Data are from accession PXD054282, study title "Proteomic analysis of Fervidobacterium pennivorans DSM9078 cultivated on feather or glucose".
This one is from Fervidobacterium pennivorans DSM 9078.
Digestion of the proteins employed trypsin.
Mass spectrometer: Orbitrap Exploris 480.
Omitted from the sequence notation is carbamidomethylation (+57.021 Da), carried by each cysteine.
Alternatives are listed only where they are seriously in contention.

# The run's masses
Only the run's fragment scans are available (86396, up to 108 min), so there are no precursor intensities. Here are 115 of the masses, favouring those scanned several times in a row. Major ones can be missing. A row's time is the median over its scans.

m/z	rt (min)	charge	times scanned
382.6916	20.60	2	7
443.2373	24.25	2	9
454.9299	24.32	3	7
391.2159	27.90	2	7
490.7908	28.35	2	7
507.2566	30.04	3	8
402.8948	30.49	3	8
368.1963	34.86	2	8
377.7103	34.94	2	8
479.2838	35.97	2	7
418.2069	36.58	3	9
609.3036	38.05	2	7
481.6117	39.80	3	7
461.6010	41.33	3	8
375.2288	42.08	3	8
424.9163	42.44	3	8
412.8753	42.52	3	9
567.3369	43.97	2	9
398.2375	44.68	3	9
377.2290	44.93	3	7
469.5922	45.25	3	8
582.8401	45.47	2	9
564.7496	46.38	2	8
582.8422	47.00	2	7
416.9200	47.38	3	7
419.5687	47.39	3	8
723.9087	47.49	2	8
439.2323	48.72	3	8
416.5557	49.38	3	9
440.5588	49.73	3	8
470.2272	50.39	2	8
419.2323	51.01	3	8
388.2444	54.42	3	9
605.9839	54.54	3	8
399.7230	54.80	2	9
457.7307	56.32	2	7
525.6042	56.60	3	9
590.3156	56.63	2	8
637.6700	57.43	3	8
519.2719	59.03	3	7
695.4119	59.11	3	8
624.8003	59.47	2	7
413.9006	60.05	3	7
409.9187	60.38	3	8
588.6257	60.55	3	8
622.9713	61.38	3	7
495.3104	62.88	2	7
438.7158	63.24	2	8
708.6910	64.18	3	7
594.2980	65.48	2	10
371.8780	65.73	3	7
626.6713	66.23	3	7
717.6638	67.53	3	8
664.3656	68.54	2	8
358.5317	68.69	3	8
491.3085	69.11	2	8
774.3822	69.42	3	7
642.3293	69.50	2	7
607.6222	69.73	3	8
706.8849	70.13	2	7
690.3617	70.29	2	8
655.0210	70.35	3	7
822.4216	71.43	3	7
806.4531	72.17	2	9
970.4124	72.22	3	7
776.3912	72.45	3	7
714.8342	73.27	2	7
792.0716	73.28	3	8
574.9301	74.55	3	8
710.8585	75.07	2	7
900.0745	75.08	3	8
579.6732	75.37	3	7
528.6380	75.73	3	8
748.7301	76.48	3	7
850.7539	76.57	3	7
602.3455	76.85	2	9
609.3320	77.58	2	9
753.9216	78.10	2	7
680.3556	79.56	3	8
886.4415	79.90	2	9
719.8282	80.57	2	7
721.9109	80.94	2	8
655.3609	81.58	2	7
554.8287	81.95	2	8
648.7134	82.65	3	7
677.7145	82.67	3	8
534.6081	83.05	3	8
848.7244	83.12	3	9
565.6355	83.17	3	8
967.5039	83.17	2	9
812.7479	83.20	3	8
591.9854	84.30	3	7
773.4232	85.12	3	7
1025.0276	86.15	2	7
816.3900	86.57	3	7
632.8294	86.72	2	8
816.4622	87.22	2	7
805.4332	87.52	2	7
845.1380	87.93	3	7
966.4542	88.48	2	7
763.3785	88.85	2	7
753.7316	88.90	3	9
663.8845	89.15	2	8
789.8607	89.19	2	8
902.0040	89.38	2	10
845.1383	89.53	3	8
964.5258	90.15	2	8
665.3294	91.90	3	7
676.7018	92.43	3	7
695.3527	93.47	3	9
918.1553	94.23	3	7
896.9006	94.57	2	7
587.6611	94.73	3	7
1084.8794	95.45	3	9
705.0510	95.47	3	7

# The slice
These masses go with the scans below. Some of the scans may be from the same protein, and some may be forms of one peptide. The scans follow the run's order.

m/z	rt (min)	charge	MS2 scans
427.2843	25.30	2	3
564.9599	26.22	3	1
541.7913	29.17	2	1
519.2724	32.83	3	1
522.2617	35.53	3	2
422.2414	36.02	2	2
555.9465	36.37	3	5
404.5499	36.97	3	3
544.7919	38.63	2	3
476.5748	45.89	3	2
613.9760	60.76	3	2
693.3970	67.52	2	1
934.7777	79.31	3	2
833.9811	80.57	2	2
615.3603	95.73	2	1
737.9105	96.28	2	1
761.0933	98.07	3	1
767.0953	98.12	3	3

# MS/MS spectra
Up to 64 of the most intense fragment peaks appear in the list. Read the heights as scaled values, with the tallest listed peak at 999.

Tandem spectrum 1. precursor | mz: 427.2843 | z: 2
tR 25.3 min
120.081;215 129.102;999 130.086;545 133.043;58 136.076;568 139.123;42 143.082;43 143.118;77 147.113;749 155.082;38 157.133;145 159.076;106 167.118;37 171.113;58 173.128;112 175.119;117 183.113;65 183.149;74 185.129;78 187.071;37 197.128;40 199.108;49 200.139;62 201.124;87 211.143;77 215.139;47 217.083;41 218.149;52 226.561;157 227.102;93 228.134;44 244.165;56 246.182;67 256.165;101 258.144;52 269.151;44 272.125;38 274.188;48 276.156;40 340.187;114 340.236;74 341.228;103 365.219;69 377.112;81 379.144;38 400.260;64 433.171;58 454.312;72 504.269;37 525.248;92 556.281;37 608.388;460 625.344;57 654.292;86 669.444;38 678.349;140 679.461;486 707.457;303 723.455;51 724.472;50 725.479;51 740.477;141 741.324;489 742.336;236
Ion assignments: 129.10 y1-H2O, 130.09 y1-NH3, 147.11 y1, 157.13 a2, 167.12 b2-H2O, 185.13 b2, 246.18 y2, 341.23 b3, 400.26 y4, 454.31 b4, 608.39 b6, 669.44 y6, 679.46 a7, 707.46 b7, 723.46 y7-NH3, 740.48 y7
Proposed peptide: IARLPGVK
Match confidence: confident

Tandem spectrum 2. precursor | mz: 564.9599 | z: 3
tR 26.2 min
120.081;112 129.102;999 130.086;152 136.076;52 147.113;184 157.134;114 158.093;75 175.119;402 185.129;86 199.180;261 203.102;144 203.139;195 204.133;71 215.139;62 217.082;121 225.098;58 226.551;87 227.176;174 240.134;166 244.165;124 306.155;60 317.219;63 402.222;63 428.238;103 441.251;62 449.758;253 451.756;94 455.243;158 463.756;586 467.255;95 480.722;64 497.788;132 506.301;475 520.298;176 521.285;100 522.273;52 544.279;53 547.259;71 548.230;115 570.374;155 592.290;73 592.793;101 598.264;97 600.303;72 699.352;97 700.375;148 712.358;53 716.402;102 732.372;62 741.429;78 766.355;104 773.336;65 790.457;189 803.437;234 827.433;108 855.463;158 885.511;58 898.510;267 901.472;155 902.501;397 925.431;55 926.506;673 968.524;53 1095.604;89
Ion assignments: 129.10 y1-H2O, 130.09 y1-NH3, 136.08 imm Y, 147.11 y1, 225.10 b2, 480.72 b9^2, 570.37 y5, 598.26 b5, 716.40 y6-NH3, 766.36 b7, 790.46 y7, 1095.60 y10
Proposed peptide: HSEMLPAHGYPGLRK
Match confidence: probable

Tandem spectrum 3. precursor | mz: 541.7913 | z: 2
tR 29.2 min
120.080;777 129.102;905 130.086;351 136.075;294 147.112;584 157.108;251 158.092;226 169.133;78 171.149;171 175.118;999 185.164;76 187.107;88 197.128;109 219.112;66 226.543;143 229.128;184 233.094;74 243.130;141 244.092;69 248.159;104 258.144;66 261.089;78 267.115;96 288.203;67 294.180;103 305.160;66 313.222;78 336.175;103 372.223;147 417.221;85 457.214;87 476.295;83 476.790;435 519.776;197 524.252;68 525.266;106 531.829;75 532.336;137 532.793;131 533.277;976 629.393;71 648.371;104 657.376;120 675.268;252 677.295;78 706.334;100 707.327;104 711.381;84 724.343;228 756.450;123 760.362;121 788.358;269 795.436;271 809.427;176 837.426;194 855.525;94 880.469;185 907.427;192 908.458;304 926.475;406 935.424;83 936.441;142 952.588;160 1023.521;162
Ion assignments: 120.08 imm F, 157.11 y1-H2O, 158.09 y1-NH3, 175.12 y1, 229.13 y2-NH3, 533.28 parent-NH3^2, 648.37 y6, 706.33 b6-H2O, 724.34 b6, 795.44 y7, 809.43 a7, 837.43 b7, 880.47 a8, 908.46 b8, 926.48 y8
Proposed peptide: RMFTTSIAR
Match confidence: confident

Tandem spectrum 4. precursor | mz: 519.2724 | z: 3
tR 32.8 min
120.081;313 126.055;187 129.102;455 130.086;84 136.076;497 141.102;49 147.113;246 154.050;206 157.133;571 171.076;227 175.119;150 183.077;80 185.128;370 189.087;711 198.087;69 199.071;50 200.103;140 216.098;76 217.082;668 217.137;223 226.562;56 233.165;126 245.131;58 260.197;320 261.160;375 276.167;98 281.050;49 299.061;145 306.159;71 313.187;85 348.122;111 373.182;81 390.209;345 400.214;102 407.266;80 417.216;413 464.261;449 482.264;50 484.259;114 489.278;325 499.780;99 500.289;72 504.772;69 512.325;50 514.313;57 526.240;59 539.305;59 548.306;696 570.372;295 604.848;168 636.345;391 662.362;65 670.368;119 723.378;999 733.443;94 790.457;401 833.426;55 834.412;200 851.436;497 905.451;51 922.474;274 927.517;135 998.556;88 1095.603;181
Compared with scan 2, the neutral mass is about 137.06 Da lighter. Recurring here: that scan's y1, y5, y7 and y10.
Ion assignments: 129.10 y1-H2O, 130.09 y1-NH3, 136.08 imm Y, 147.11 y1, 189.09 a2, 199.07 b2-H2O, 217.08 b2, 306.16 PAH internal, 348.12 b3, 464.26 y8^2, 499.78 y9^2, 526.24 PAHGY internal, 548.31 y10^2, 570.37 y5, 604.85 y11^2, 670.37 y12^2, 790.46 y7, 927.52 y8, 998.56 y9, 1095.60 y10
Proposed peptide: SEMLPAHGYPGLRK
Match confidence: confident

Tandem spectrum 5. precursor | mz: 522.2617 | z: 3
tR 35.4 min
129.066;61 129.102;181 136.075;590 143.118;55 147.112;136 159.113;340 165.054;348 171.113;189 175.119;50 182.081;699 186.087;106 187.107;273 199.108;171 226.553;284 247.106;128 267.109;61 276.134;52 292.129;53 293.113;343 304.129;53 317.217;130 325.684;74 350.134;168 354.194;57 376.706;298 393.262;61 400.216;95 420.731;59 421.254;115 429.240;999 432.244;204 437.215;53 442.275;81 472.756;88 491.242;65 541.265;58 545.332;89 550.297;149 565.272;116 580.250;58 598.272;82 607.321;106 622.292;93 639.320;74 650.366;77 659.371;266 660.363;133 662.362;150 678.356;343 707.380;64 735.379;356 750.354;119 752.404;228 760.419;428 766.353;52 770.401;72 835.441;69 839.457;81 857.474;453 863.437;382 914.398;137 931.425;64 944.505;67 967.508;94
Compared with scan 2, the neutral mass is about 128.09 Da lighter. Shared peaks include scan 2's b7. Moved by the same mass: scan 2's y5 to 442.28 (y4 here), y7 to 662.36 (y6 here), y10 to 967.51 (y9 here).
Ion assignments: 136.08 imm Y, 175.12 y1, 400.22 y7^2, 442.28 y4, 580.25 b5-H2O, 662.36 y6, 766.35 b7, 967.51 y9
Proposed peptide: HSEMLPAHGYPGLR
Match confidence: possible

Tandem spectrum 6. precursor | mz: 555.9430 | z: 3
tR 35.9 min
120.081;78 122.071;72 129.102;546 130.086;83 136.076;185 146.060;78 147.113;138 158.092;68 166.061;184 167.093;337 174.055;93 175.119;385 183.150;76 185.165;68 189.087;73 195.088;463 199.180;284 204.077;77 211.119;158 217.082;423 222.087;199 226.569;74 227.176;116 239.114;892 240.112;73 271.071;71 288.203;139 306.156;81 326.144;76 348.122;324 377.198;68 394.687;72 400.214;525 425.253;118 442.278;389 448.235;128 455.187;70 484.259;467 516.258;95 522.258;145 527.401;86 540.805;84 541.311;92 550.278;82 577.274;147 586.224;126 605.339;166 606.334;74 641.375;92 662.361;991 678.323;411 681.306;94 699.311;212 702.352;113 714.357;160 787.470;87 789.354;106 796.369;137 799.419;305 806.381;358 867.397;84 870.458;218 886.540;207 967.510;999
Ion assignments: 136.08 imm Y, 158.09 y1-NH3, 167.09 HG-CO internal, 175.12 y1, 189.09 SE-CO internal, 195.09 HG internal, 211.12 a2, 217.08 SE internal, 239.11 b2, 288.20 y2, 306.16 PAH internal, 326.14 b3, 348.12 SEM internal, 400.21 y7^2, 425.25 y4-NH3, 442.28 y4, 455.19 b4, 484.26 y9^2, 522.26 y14^3, 540.81 y10^2, 541.31 y10^2 13C, 586.22 b5, 605.34 y5, 662.36 y6, 681.31 b6-H2O, 699.31 b6, 714.36 y13^2, 796.37 b7, 799.42 y7, 867.40 b8, 870.46 y8, 967.51 y9
Proposed peptide: THSEMLPAHGYPGLR
Match confidence: confident

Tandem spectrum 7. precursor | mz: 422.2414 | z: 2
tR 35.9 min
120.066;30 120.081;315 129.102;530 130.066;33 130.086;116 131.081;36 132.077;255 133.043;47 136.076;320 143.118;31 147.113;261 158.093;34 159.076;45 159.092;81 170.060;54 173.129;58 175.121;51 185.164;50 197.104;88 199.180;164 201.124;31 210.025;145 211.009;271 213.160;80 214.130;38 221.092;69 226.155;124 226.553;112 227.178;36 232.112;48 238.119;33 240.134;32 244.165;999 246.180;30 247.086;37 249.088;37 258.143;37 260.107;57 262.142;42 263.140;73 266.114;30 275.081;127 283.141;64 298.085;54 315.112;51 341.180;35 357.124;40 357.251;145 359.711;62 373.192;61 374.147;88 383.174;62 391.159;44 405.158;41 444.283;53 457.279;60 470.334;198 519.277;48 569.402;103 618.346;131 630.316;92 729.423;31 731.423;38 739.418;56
Ion assignments: 129.10 y1-H2O, 130.09 y1-NH3, 133.04 imm C(cam), 147.11 y1, 226.16 y2-H2O, 244.17 y2, 247.09 a2, 275.08 b2, 357.12 b3-NH3, 357.25 y3, 373.19 CVL internal, 374.15 b3, 470.33 y4, 569.40 y5
Proposed peptide: NCVLLPK
Match confidence: possible
Competing matches: NCVLIPK - possible

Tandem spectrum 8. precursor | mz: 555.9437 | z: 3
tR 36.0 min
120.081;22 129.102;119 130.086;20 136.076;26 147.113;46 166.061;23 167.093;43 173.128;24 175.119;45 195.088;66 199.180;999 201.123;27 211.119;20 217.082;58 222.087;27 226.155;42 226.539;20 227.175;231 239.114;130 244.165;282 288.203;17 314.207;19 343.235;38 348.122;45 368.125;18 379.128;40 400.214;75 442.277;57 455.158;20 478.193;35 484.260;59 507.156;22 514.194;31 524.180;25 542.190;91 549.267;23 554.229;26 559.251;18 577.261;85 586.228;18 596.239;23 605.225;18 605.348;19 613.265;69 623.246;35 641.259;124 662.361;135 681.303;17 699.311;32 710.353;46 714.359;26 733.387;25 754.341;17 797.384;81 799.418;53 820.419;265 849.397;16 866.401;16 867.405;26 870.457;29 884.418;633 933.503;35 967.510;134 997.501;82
Same precursor as scan 6 and at about the same time. The peaks in common include scan 6's y4, y6, y7, y7^2, y8, y9, y9^2 and y13^2.
Ion assignments: 136.08 imm Y, 175.12 y1, 211.12 a2, 239.11 b2, 288.20 y2, 400.21 y7^2, 442.28 y4, 484.26 y9^2, 586.23 b5, 662.36 y6, 681.30 b6-H2O, 699.31 b6, 714.36 y13^2, 799.42 y7, 849.40 b8-H2O, 867.41 b8, 870.46 y8, 967.51 y9
Proposed peptide: THSEMLPAHGYPGLR
Match confidence: confident

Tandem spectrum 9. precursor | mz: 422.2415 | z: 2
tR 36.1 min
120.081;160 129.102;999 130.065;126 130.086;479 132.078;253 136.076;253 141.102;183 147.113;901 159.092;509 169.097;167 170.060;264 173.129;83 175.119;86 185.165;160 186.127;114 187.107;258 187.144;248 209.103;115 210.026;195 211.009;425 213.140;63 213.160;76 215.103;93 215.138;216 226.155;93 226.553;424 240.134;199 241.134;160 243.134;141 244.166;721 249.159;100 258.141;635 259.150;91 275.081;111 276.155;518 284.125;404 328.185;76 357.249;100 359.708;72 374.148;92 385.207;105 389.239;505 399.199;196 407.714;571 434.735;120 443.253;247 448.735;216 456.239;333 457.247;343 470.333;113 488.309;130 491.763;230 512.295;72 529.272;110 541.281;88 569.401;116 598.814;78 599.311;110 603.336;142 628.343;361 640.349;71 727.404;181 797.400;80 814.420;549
Ion assignments: 129.10 y1-H2O, 130.09 y1-NH3, 147.11 y1, 226.16 y2-H2O, 244.17 y2, 275.08 b2, 357.25 y3, 374.15 b3, 470.33 y4, 569.40 y5
Proposed peptide: NCVLLPK
Match confidence: possible
Competing matches: NCVLIPK - possible

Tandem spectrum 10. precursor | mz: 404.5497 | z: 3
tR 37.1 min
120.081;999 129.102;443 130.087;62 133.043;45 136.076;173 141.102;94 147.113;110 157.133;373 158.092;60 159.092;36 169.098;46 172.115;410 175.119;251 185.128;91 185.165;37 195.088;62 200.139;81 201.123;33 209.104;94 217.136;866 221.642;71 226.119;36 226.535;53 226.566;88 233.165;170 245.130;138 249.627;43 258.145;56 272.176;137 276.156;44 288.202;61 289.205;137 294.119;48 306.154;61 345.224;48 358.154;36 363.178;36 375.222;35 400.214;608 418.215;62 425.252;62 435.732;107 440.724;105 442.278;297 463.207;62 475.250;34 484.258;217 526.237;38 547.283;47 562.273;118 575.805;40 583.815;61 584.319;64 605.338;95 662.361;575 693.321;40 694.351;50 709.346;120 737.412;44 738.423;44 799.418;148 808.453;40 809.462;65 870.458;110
Compared with scan 6, this peptide measures about 454.18 Da lighter. The peaks in common include that scan's y2, y4, y5, y6, y7, y7^2, y8 and y9^2. Shifted by that mass: scan 6's b6 to 245.13 (b2 here).
Ion assignments: 136.08 imm Y, 141.10 PA-CO internal, 158.09 y1-NH3, 169.10 PA internal, 175.12 y1, 195.09 HG internal, 209.10 AH internal, 217.14 a2, 221.64 y4^2, 245.13 b2, 288.20 y2, 306.15 PAH internal, 345.22 y3, 363.18 PAHG internal, 400.21 y7^2, 425.25 y4-NH3, 435.73 y8^2, 442.28 y4, 484.26 y9^2, 526.24 PAHGY internal, 605.34 y5, 662.36 y6, 799.42 y7, 870.46 y8
Proposed peptide: MLPAHGYPGLR
Match confidence: confident

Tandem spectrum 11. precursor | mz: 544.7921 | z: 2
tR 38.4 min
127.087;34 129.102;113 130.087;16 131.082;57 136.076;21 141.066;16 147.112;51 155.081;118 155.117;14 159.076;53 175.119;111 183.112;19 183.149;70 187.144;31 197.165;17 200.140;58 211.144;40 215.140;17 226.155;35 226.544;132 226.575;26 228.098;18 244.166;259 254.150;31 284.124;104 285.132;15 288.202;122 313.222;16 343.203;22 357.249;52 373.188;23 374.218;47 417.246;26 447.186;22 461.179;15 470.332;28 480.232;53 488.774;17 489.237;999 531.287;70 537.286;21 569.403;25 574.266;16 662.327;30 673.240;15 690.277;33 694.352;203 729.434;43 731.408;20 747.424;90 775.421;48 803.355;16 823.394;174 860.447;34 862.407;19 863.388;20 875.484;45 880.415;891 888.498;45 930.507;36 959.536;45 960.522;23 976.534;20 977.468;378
Ion assignments: 129.10 y1-H2O, 130.09 y1-NH3, 131.08 a2, 141.07 b2-H2O, 147.11 y1, 159.08 b2, 226.16 y2-H2O, 228.10 b3-H2O, 244.17 y2, 357.25 y3, 470.33 y4, 569.40 y5, 729.43 y6, 930.51 y8
Proposed peptide: GTSNCVLLPK
Match confidence: possible
Competing matches: GTSNCVLIPK - possible

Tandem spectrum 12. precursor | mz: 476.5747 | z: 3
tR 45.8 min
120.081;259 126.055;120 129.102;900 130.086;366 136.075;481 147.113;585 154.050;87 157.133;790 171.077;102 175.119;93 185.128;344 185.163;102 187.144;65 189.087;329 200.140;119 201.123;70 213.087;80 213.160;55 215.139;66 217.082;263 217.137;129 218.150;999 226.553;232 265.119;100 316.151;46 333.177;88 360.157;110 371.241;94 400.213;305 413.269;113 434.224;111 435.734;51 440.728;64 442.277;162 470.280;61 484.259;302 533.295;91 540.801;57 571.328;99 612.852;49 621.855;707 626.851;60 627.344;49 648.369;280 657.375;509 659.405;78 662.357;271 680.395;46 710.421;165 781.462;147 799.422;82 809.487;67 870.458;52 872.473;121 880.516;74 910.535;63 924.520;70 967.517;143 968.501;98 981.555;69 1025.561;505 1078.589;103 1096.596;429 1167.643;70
Compared with scan 4, the neutral mass is about 128.09 Da lighter. Recurring here: that scan's b2. Shifted by that mass, divided by the ion's charge: that scan's y5 to 442.28 (y4 here), y7 to 662.36 (y6 here), y8 to 799.42 (y7 here), y8^2 to 400.21 (y7^2 here), y9 to 870.46 (y8 here).
Ion assignments: 136.08 imm Y, 175.12 y1, 189.09 a2, 217.08 b2, 400.21 y7^2, 435.73 y8^2, 442.28 y4, 484.26 y9^2, 540.80 y10^2, 662.36 y6, 799.42 y7, 870.46 y8, 967.52 y9
Proposed peptide: SEMLPAHGYPGLR
Match confidence: confident

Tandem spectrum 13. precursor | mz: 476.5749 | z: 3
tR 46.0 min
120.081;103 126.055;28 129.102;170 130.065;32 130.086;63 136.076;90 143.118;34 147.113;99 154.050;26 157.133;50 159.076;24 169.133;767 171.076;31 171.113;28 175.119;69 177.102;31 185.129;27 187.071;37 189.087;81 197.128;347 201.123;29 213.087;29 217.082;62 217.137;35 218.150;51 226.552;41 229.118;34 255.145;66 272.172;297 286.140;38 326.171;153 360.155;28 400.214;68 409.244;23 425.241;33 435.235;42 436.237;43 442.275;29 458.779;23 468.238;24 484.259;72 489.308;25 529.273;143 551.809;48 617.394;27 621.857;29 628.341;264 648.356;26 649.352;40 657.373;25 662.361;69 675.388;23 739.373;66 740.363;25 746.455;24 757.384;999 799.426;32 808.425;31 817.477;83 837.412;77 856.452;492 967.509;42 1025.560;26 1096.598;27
Same precursor as scan 12 and at about the same time. Recurring here: scan 12's b2, y1, y4, y6, y7, y7^2, y9 and y9^2.
Ion assignments: 136.08 imm Y, 175.12 y1, 189.09 a2, 217.08 b2, 400.21 y7^2, 442.28 y4, 484.26 y9^2, 662.36 y6, 799.43 y7, 967.51 y9
Proposed peptide: SEMLPAHGYPGLR
Match confidence: likely

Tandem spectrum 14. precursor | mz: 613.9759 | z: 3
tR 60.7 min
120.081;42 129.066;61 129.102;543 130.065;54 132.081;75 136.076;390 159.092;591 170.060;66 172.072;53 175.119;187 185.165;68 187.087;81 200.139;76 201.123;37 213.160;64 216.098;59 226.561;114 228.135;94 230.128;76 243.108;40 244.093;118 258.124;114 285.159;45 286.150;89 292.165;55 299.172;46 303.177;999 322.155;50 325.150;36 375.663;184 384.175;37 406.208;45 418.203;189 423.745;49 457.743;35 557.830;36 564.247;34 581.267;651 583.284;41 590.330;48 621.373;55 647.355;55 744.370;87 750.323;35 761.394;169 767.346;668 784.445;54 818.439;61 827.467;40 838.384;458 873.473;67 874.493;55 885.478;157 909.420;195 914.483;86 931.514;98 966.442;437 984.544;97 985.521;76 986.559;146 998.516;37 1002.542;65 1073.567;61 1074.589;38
Ion assignments: 129.07 AG internal, 136.08 imm Y, 159.09 imm W, 172.07 GN internal, 175.12 y1, 200.14 NL-CO internal, 216.10 DQ-CO internal, 228.14 NL internal, 230.13 AW-CO internal, 243.11 AGN internal, 244.09 DQ internal, 258.12 AW internal, 286.15 y2-NH3, 292.17 b2, 299.17 NLA internal, 303.18 y2, 375.66 y5-NH3^2, 384.18 y5^2, 406.21 b3, 418.20 y3, 457.74 b9-NH3^2, 564.25 y4-NH3, 581.27 y4, 590.33 b5, 647.36 b6, 744.37 b7-NH3, 750.32 y5-NH3, 761.39 b7, 767.35 y5, 838.38 y6, 909.42 y7, 966.44 y8, 1002.54 b10, 1073.57 b11
Proposed peptide: YKNLAGNLGAAWYDQR
Match confidence: confident

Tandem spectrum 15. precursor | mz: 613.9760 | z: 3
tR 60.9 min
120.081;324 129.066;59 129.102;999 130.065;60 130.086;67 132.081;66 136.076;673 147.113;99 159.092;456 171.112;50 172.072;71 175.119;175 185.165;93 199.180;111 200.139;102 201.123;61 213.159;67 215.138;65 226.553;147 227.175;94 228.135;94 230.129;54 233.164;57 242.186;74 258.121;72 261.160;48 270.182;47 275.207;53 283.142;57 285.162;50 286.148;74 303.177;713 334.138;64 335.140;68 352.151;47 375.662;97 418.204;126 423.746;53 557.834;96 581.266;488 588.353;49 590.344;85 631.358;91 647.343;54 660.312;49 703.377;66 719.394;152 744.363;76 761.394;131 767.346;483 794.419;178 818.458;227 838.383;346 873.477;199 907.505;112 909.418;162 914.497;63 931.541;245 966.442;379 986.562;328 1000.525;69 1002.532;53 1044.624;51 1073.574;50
Same precursor as scan 14 and at about the same time. Shared peaks include scan 14's y1, y2, y3, y4, y5, y6, y7 and y8.
Ion assignments: 129.07 AG internal, 136.08 imm Y, 159.09 imm W, 171.11 LG internal, 172.07 GN internal, 175.12 y1, 228.14 NL internal, 230.13 AW-CO internal, 258.12 AW internal, 286.15 y2-NH3, 303.18 y2, 375.66 y5-NH3^2, 418.20 y3, 581.27 y4, 744.36 b7-NH3, 761.39 b7, 767.35 y5, 838.38 y6, 909.42 y7, 966.44 y8, 1002.53 b10, 1073.57 b11
Proposed peptide: YKNLAGNLGAAWYDQR
Match confidence: confident
Looks chimeric with: AKGFVQYIIVEDSIKK [z=3] - 147.11 y1, 200.14 b2, 275.21 y2, 631.36 b6, 719.39 y6, 794.42 b7, 818.46 y7, 907.51 b8, 931.54 y8, 1044.62 y9

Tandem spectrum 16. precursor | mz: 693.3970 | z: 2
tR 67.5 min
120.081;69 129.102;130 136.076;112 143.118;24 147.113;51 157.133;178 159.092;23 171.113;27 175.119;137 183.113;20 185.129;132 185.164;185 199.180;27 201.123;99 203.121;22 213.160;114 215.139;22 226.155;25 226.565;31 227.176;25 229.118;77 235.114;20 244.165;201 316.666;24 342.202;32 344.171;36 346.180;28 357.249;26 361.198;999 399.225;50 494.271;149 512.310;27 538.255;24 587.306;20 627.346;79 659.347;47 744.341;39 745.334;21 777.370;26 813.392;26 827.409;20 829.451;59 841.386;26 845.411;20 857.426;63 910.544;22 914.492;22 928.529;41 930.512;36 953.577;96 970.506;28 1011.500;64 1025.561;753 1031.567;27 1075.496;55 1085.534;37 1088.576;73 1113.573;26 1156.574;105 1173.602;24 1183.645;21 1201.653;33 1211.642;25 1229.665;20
Ion assignments: 129.10 y1-H2O, 147.11 y1, 157.13 a2, 185.13 b2, 226.16 y2-H2O, 244.17 y2, 357.25 y3, 930.51 y8, 1031.57 y9, 1088.58 y10, 1183.65 y11-H2O, 1201.65 y11
Proposed peptide: AILGTSNCVLLPK
Match confidence: possible
Competing matches: AILGTSNCVLIPK - possible

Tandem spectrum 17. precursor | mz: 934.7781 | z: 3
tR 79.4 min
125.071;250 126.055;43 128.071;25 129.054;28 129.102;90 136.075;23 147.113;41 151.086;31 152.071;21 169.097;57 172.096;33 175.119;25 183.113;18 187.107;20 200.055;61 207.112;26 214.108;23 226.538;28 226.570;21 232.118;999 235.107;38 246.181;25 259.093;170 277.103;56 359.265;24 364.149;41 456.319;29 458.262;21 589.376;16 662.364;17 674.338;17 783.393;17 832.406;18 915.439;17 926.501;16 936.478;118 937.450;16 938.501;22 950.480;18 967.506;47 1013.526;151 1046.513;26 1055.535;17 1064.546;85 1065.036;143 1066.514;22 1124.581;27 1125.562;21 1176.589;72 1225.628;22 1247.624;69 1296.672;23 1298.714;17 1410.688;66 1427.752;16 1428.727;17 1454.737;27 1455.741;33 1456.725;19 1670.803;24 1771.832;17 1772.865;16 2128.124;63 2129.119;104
Compared with scan 8, the neutral mass is about 1136.50 Da heavier. Shared peaks include scan 8's y1, y6 and y9.
Ion assignments: 136.08 imm Y, 175.12 y1, 183.11 a2, 662.36 y6, 950.48 y9-NH3, 967.51 y9, 1410.69 y13-NH3
Proposed peptide: (-17.03)-QVEGTDVYVYTHSEMLPAHGYPGLR
Match confidence: possible

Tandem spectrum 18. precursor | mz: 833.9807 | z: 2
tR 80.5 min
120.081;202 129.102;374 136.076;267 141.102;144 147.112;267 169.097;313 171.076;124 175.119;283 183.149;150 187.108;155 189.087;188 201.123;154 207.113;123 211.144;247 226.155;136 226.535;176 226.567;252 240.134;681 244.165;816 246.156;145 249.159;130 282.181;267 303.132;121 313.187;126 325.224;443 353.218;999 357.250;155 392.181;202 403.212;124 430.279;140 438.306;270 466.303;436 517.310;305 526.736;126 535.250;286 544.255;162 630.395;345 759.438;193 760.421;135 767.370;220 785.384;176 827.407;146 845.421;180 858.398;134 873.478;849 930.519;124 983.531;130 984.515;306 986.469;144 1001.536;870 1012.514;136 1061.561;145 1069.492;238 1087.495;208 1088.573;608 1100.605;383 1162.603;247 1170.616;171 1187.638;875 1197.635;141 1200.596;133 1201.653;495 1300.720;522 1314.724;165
Ion assignments: 129.10 y1-H2O, 147.11 y1, 183.15 a2, 211.14 b2, 226.16 y2-H2O, 240.13 PAA internal, 244.17 y2, 282.18 b3, 325.22 a4, 353.22 b4, 357.25 y3, 438.31 a5, 466.30 b5, 930.52 y8, 1088.57 y10, 1197.64 b12, 1201.65 y11
Proposed peptide: IPAAILGTSNCVLLPK
Match confidence: possible
Competing matches: IPAAILGTSNCVLIPK - possible
Looks chimeric with: STNPSKDQQTIISVQNELSALAR [z=3] - 175.12 y1, 189.09 b2, 246.16 y2, 303.13 b3, 430.28 y4, 517.31 y5, 630.40 y6, 759.44 y7, 858.40 b8, 873.48 y8, 1001.54 y9, 1087.50 b10, 1100.61 y10, 1187.64 y11, 1300.72 y12

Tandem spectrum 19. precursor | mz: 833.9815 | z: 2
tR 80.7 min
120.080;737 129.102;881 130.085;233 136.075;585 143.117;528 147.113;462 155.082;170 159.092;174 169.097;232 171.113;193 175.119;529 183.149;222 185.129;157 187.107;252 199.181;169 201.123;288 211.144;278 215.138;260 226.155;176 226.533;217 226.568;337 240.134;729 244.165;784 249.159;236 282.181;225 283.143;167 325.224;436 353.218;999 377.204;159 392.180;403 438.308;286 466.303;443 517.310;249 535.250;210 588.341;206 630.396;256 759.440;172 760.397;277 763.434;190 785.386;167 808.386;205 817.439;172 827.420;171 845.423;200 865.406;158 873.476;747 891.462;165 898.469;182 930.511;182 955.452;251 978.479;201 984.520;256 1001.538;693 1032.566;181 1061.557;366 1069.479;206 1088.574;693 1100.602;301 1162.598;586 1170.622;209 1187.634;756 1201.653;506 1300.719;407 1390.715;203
Ion assignments: 129.10 y1-H2O, 130.09 y1-NH3, 147.11 y1, 183.15 a2, 211.14 b2, 226.16 y2-H2O, 240.13 PAA internal, 244.17 y2, 282.18 b3, 325.22 a4, 353.22 b4, 438.31 a5, 466.30 b5, 930.51 y8, 1088.57 y10, 1201.65 y11
Proposed peptide: IPAAILGTSNCVLLPK
Match confidence: possible
Competing matches: IPAAILGTSNCVLIPK - possible
Looks chimeric with: STNPSKDQQTIISVQNELSALAR [z=3] - 175.12 y1, 517.31 y5, 630.40 y6, 759.44 y7, 873.48 y8, 1001.54 y9, 1100.60 y10, 1187.63 y11, 1300.72 y12

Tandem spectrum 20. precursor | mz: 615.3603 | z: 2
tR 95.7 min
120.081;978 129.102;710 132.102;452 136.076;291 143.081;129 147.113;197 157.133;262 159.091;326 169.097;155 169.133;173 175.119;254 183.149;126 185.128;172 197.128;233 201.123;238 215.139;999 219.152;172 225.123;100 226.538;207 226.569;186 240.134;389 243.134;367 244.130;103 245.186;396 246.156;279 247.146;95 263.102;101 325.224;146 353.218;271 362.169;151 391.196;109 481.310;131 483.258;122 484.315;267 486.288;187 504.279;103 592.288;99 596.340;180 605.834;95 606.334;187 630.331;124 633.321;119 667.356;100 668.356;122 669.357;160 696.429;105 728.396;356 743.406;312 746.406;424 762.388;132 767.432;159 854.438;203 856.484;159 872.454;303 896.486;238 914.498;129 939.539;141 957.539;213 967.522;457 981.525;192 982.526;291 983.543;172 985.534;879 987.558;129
Ion assignments: 120.08 imm F, 132.10 y1, 215.14 a2, 225.12 b2-H2O, 240.13 PAA internal, 243.13 b2, 245.19 y2, 353.22 IPAA internal, 391.20 FDK internal, 484.32 y5, 504.28 LFDK internal, 633.32 b5, 728.40 b6-H2O, 746.41 b6, 896.49 b8-H2O, 914.50 b8, 957.54 a9, 967.52 b9-H2O, 985.53 b9
Proposed peptide: ELFDKIPAAIL
Match confidence: confident

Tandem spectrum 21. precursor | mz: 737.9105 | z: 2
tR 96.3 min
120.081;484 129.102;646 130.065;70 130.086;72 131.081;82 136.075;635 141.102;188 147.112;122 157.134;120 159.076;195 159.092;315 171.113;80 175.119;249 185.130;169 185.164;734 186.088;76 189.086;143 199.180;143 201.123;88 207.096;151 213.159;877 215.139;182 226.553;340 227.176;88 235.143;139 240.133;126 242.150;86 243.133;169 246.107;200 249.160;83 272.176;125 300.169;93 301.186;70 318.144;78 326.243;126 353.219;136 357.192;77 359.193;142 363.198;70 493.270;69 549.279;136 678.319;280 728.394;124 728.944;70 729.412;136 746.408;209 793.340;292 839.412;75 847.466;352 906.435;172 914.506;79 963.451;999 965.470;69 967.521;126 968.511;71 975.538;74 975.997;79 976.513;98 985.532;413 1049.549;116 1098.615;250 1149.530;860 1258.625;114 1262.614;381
Against scan 20, this peptide measures about 245.10 Da heavier. Recurring here: scan 20's b2, b6 and b9. Shifted by that mass: that scan's y5 to 729.41 (y8 here).
Ion assignments: 120.08 imm F, 189.09 y2-H2O, 207.10 y2, 215.14 a2, 240.13 PAA internal, 243.13 b2, 246.11 y3-H2O, 353.22 IPAA internal, 359.19 y4-H2O, 493.27 b9^2, 728.39 b6-H2O, 729.41 y8, 746.41 b6, 967.52 b9-H2O, 968.51 b9-NH3, 985.53 b9, 1098.62 b10
Proposed peptide: ELFDKIPAAILGTS
Match confidence: probable

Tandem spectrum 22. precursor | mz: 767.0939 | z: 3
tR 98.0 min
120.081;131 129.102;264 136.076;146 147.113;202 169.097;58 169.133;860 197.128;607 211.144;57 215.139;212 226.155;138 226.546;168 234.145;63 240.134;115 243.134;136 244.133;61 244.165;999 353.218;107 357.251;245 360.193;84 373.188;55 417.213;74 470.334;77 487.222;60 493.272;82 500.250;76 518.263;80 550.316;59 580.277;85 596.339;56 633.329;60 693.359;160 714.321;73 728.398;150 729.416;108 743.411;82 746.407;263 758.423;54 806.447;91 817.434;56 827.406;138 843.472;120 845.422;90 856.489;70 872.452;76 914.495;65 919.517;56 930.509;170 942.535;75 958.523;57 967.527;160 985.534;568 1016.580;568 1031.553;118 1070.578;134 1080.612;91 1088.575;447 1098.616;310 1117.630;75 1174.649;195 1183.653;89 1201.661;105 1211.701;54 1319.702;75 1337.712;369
Ion assignments: 120.08 imm F, 129.10 y1-H2O, 147.11 y1, 169.10 PA internal, 211.14 IP internal, 215.14 a2, 226.16 y2-H2O, 240.13 PAA internal, 243.13 b2, 244.17 y2, 353.22 IPAA internal, 357.25 y3, 373.19 CVL internal, 470.33 y4, 487.22 b4-H2O, 493.27 b9^2, 633.33 b5, 728.40 b6-H2O, 746.41 b6, 914.50 b8, 930.51 y8, 967.53 b9-H2O, 985.53 b9, 1031.55 y9, 1080.61 b10-H2O, 1088.58 y10, 1098.62 b10, 1183.65 y11-H2O, 1201.66 y11, 1211.70 b11
Proposed peptide: ELFDKIPAAILGTSNCVLLPK
Match confidence: possible
Competing matches: ELFDKIPAAILGTSNCVLIPK - possible

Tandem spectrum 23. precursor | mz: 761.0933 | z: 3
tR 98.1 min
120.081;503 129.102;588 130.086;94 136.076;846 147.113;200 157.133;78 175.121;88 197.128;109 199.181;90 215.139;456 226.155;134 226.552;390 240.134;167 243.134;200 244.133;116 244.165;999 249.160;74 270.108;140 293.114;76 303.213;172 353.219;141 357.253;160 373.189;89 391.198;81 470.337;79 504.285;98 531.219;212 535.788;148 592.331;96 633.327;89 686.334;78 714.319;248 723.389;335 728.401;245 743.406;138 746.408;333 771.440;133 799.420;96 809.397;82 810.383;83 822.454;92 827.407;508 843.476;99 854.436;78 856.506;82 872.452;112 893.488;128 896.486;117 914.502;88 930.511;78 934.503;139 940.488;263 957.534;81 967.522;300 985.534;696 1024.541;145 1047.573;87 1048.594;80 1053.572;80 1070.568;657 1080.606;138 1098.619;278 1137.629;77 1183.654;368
Ion assignments: 120.08 imm F, 129.10 y1-H2O, 130.09 y1-NH3, 147.11 y1, 215.14 a2, 226.16 y2-H2O, 240.13 PAA internal, 243.13 b2, 244.17 y2, 353.22 IPAA internal, 357.25 y3, 373.19 CVL internal, 391.20 FDK internal, 470.34 y4, 504.29 LFDK internal, 535.79 y10^2, 592.33 y11^2, 633.33 b5, 728.40 b6-H2O, 746.41 b6, 843.48 b7, 896.49 b8-H2O, 914.50 b8, 930.51 y8, 967.52 b9-H2O, 985.53 b9, 1070.57 y10, 1080.61 b10-H2O, 1098.62 b10, 1183.65 y11
Proposed peptide: ELFDKIPAAILGT(-18.01)SNCVLLPK
Match confidence: possible
Competing matches: ELFDKIPAAILGT(-18.01)SNCVLIPK - possible

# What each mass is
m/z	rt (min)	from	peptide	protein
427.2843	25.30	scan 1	IARLPGVK	hcp
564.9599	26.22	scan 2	HSEMLPAHGYPGLRK	hcp
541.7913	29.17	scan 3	RMFTTSIAR	hcp
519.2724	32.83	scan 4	SEMLPAHGYPGLRK	hcp
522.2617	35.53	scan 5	HSEMLPAHGYPGLR (uncertain)	hcp, if the peptide is right
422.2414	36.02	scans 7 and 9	NCVLLPK (I or L uncertain)	hcp
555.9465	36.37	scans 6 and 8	THSEMLPAHGYPGLR	hcp
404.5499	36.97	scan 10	MLPAHGYPGLR	hcp
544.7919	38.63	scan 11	GTSNCVLLPK (I or L uncertain)	hcp
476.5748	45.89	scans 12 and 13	SEMLPAHGYPGLR	hcp
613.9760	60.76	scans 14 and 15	YKNLAGNLGAAWYDQR	hcp
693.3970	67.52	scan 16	AILGTSNCVLLPK (I or L uncertain)	hcp
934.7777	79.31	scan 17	(-17.03)-QVEGTDVYVYTHSEMLPAHGYPGLR (uncertain)	hcp, if the peptide is right
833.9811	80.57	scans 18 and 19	IPAAILGTSNCVLLPK (I or L uncertain)	hcp
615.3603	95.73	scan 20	ELFDKIPAAIL	hcp
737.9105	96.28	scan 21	ELFDKIPAAILGTS	hcp
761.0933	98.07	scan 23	ELFDKIPAAILGT(-18.01)SNCVLLPK (I or L uncertain)	hcp
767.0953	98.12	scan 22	ELFDKIPAAILGTSNCVLLPK (I or L uncertain)	hcp

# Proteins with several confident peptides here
- Scans 1, 2, 3, 4, 6, 7, 8, 9, 10, 11, 12, 14, 15, 16, 18, 19, 20, 21, 22 and 23: 15 peptides of Hydroxylamine reductase (hcp, H9UDV4). These scans cover residues 154-206 and 212-225 of its 433 residues. Scans 5, 13 and 17 may belong here too.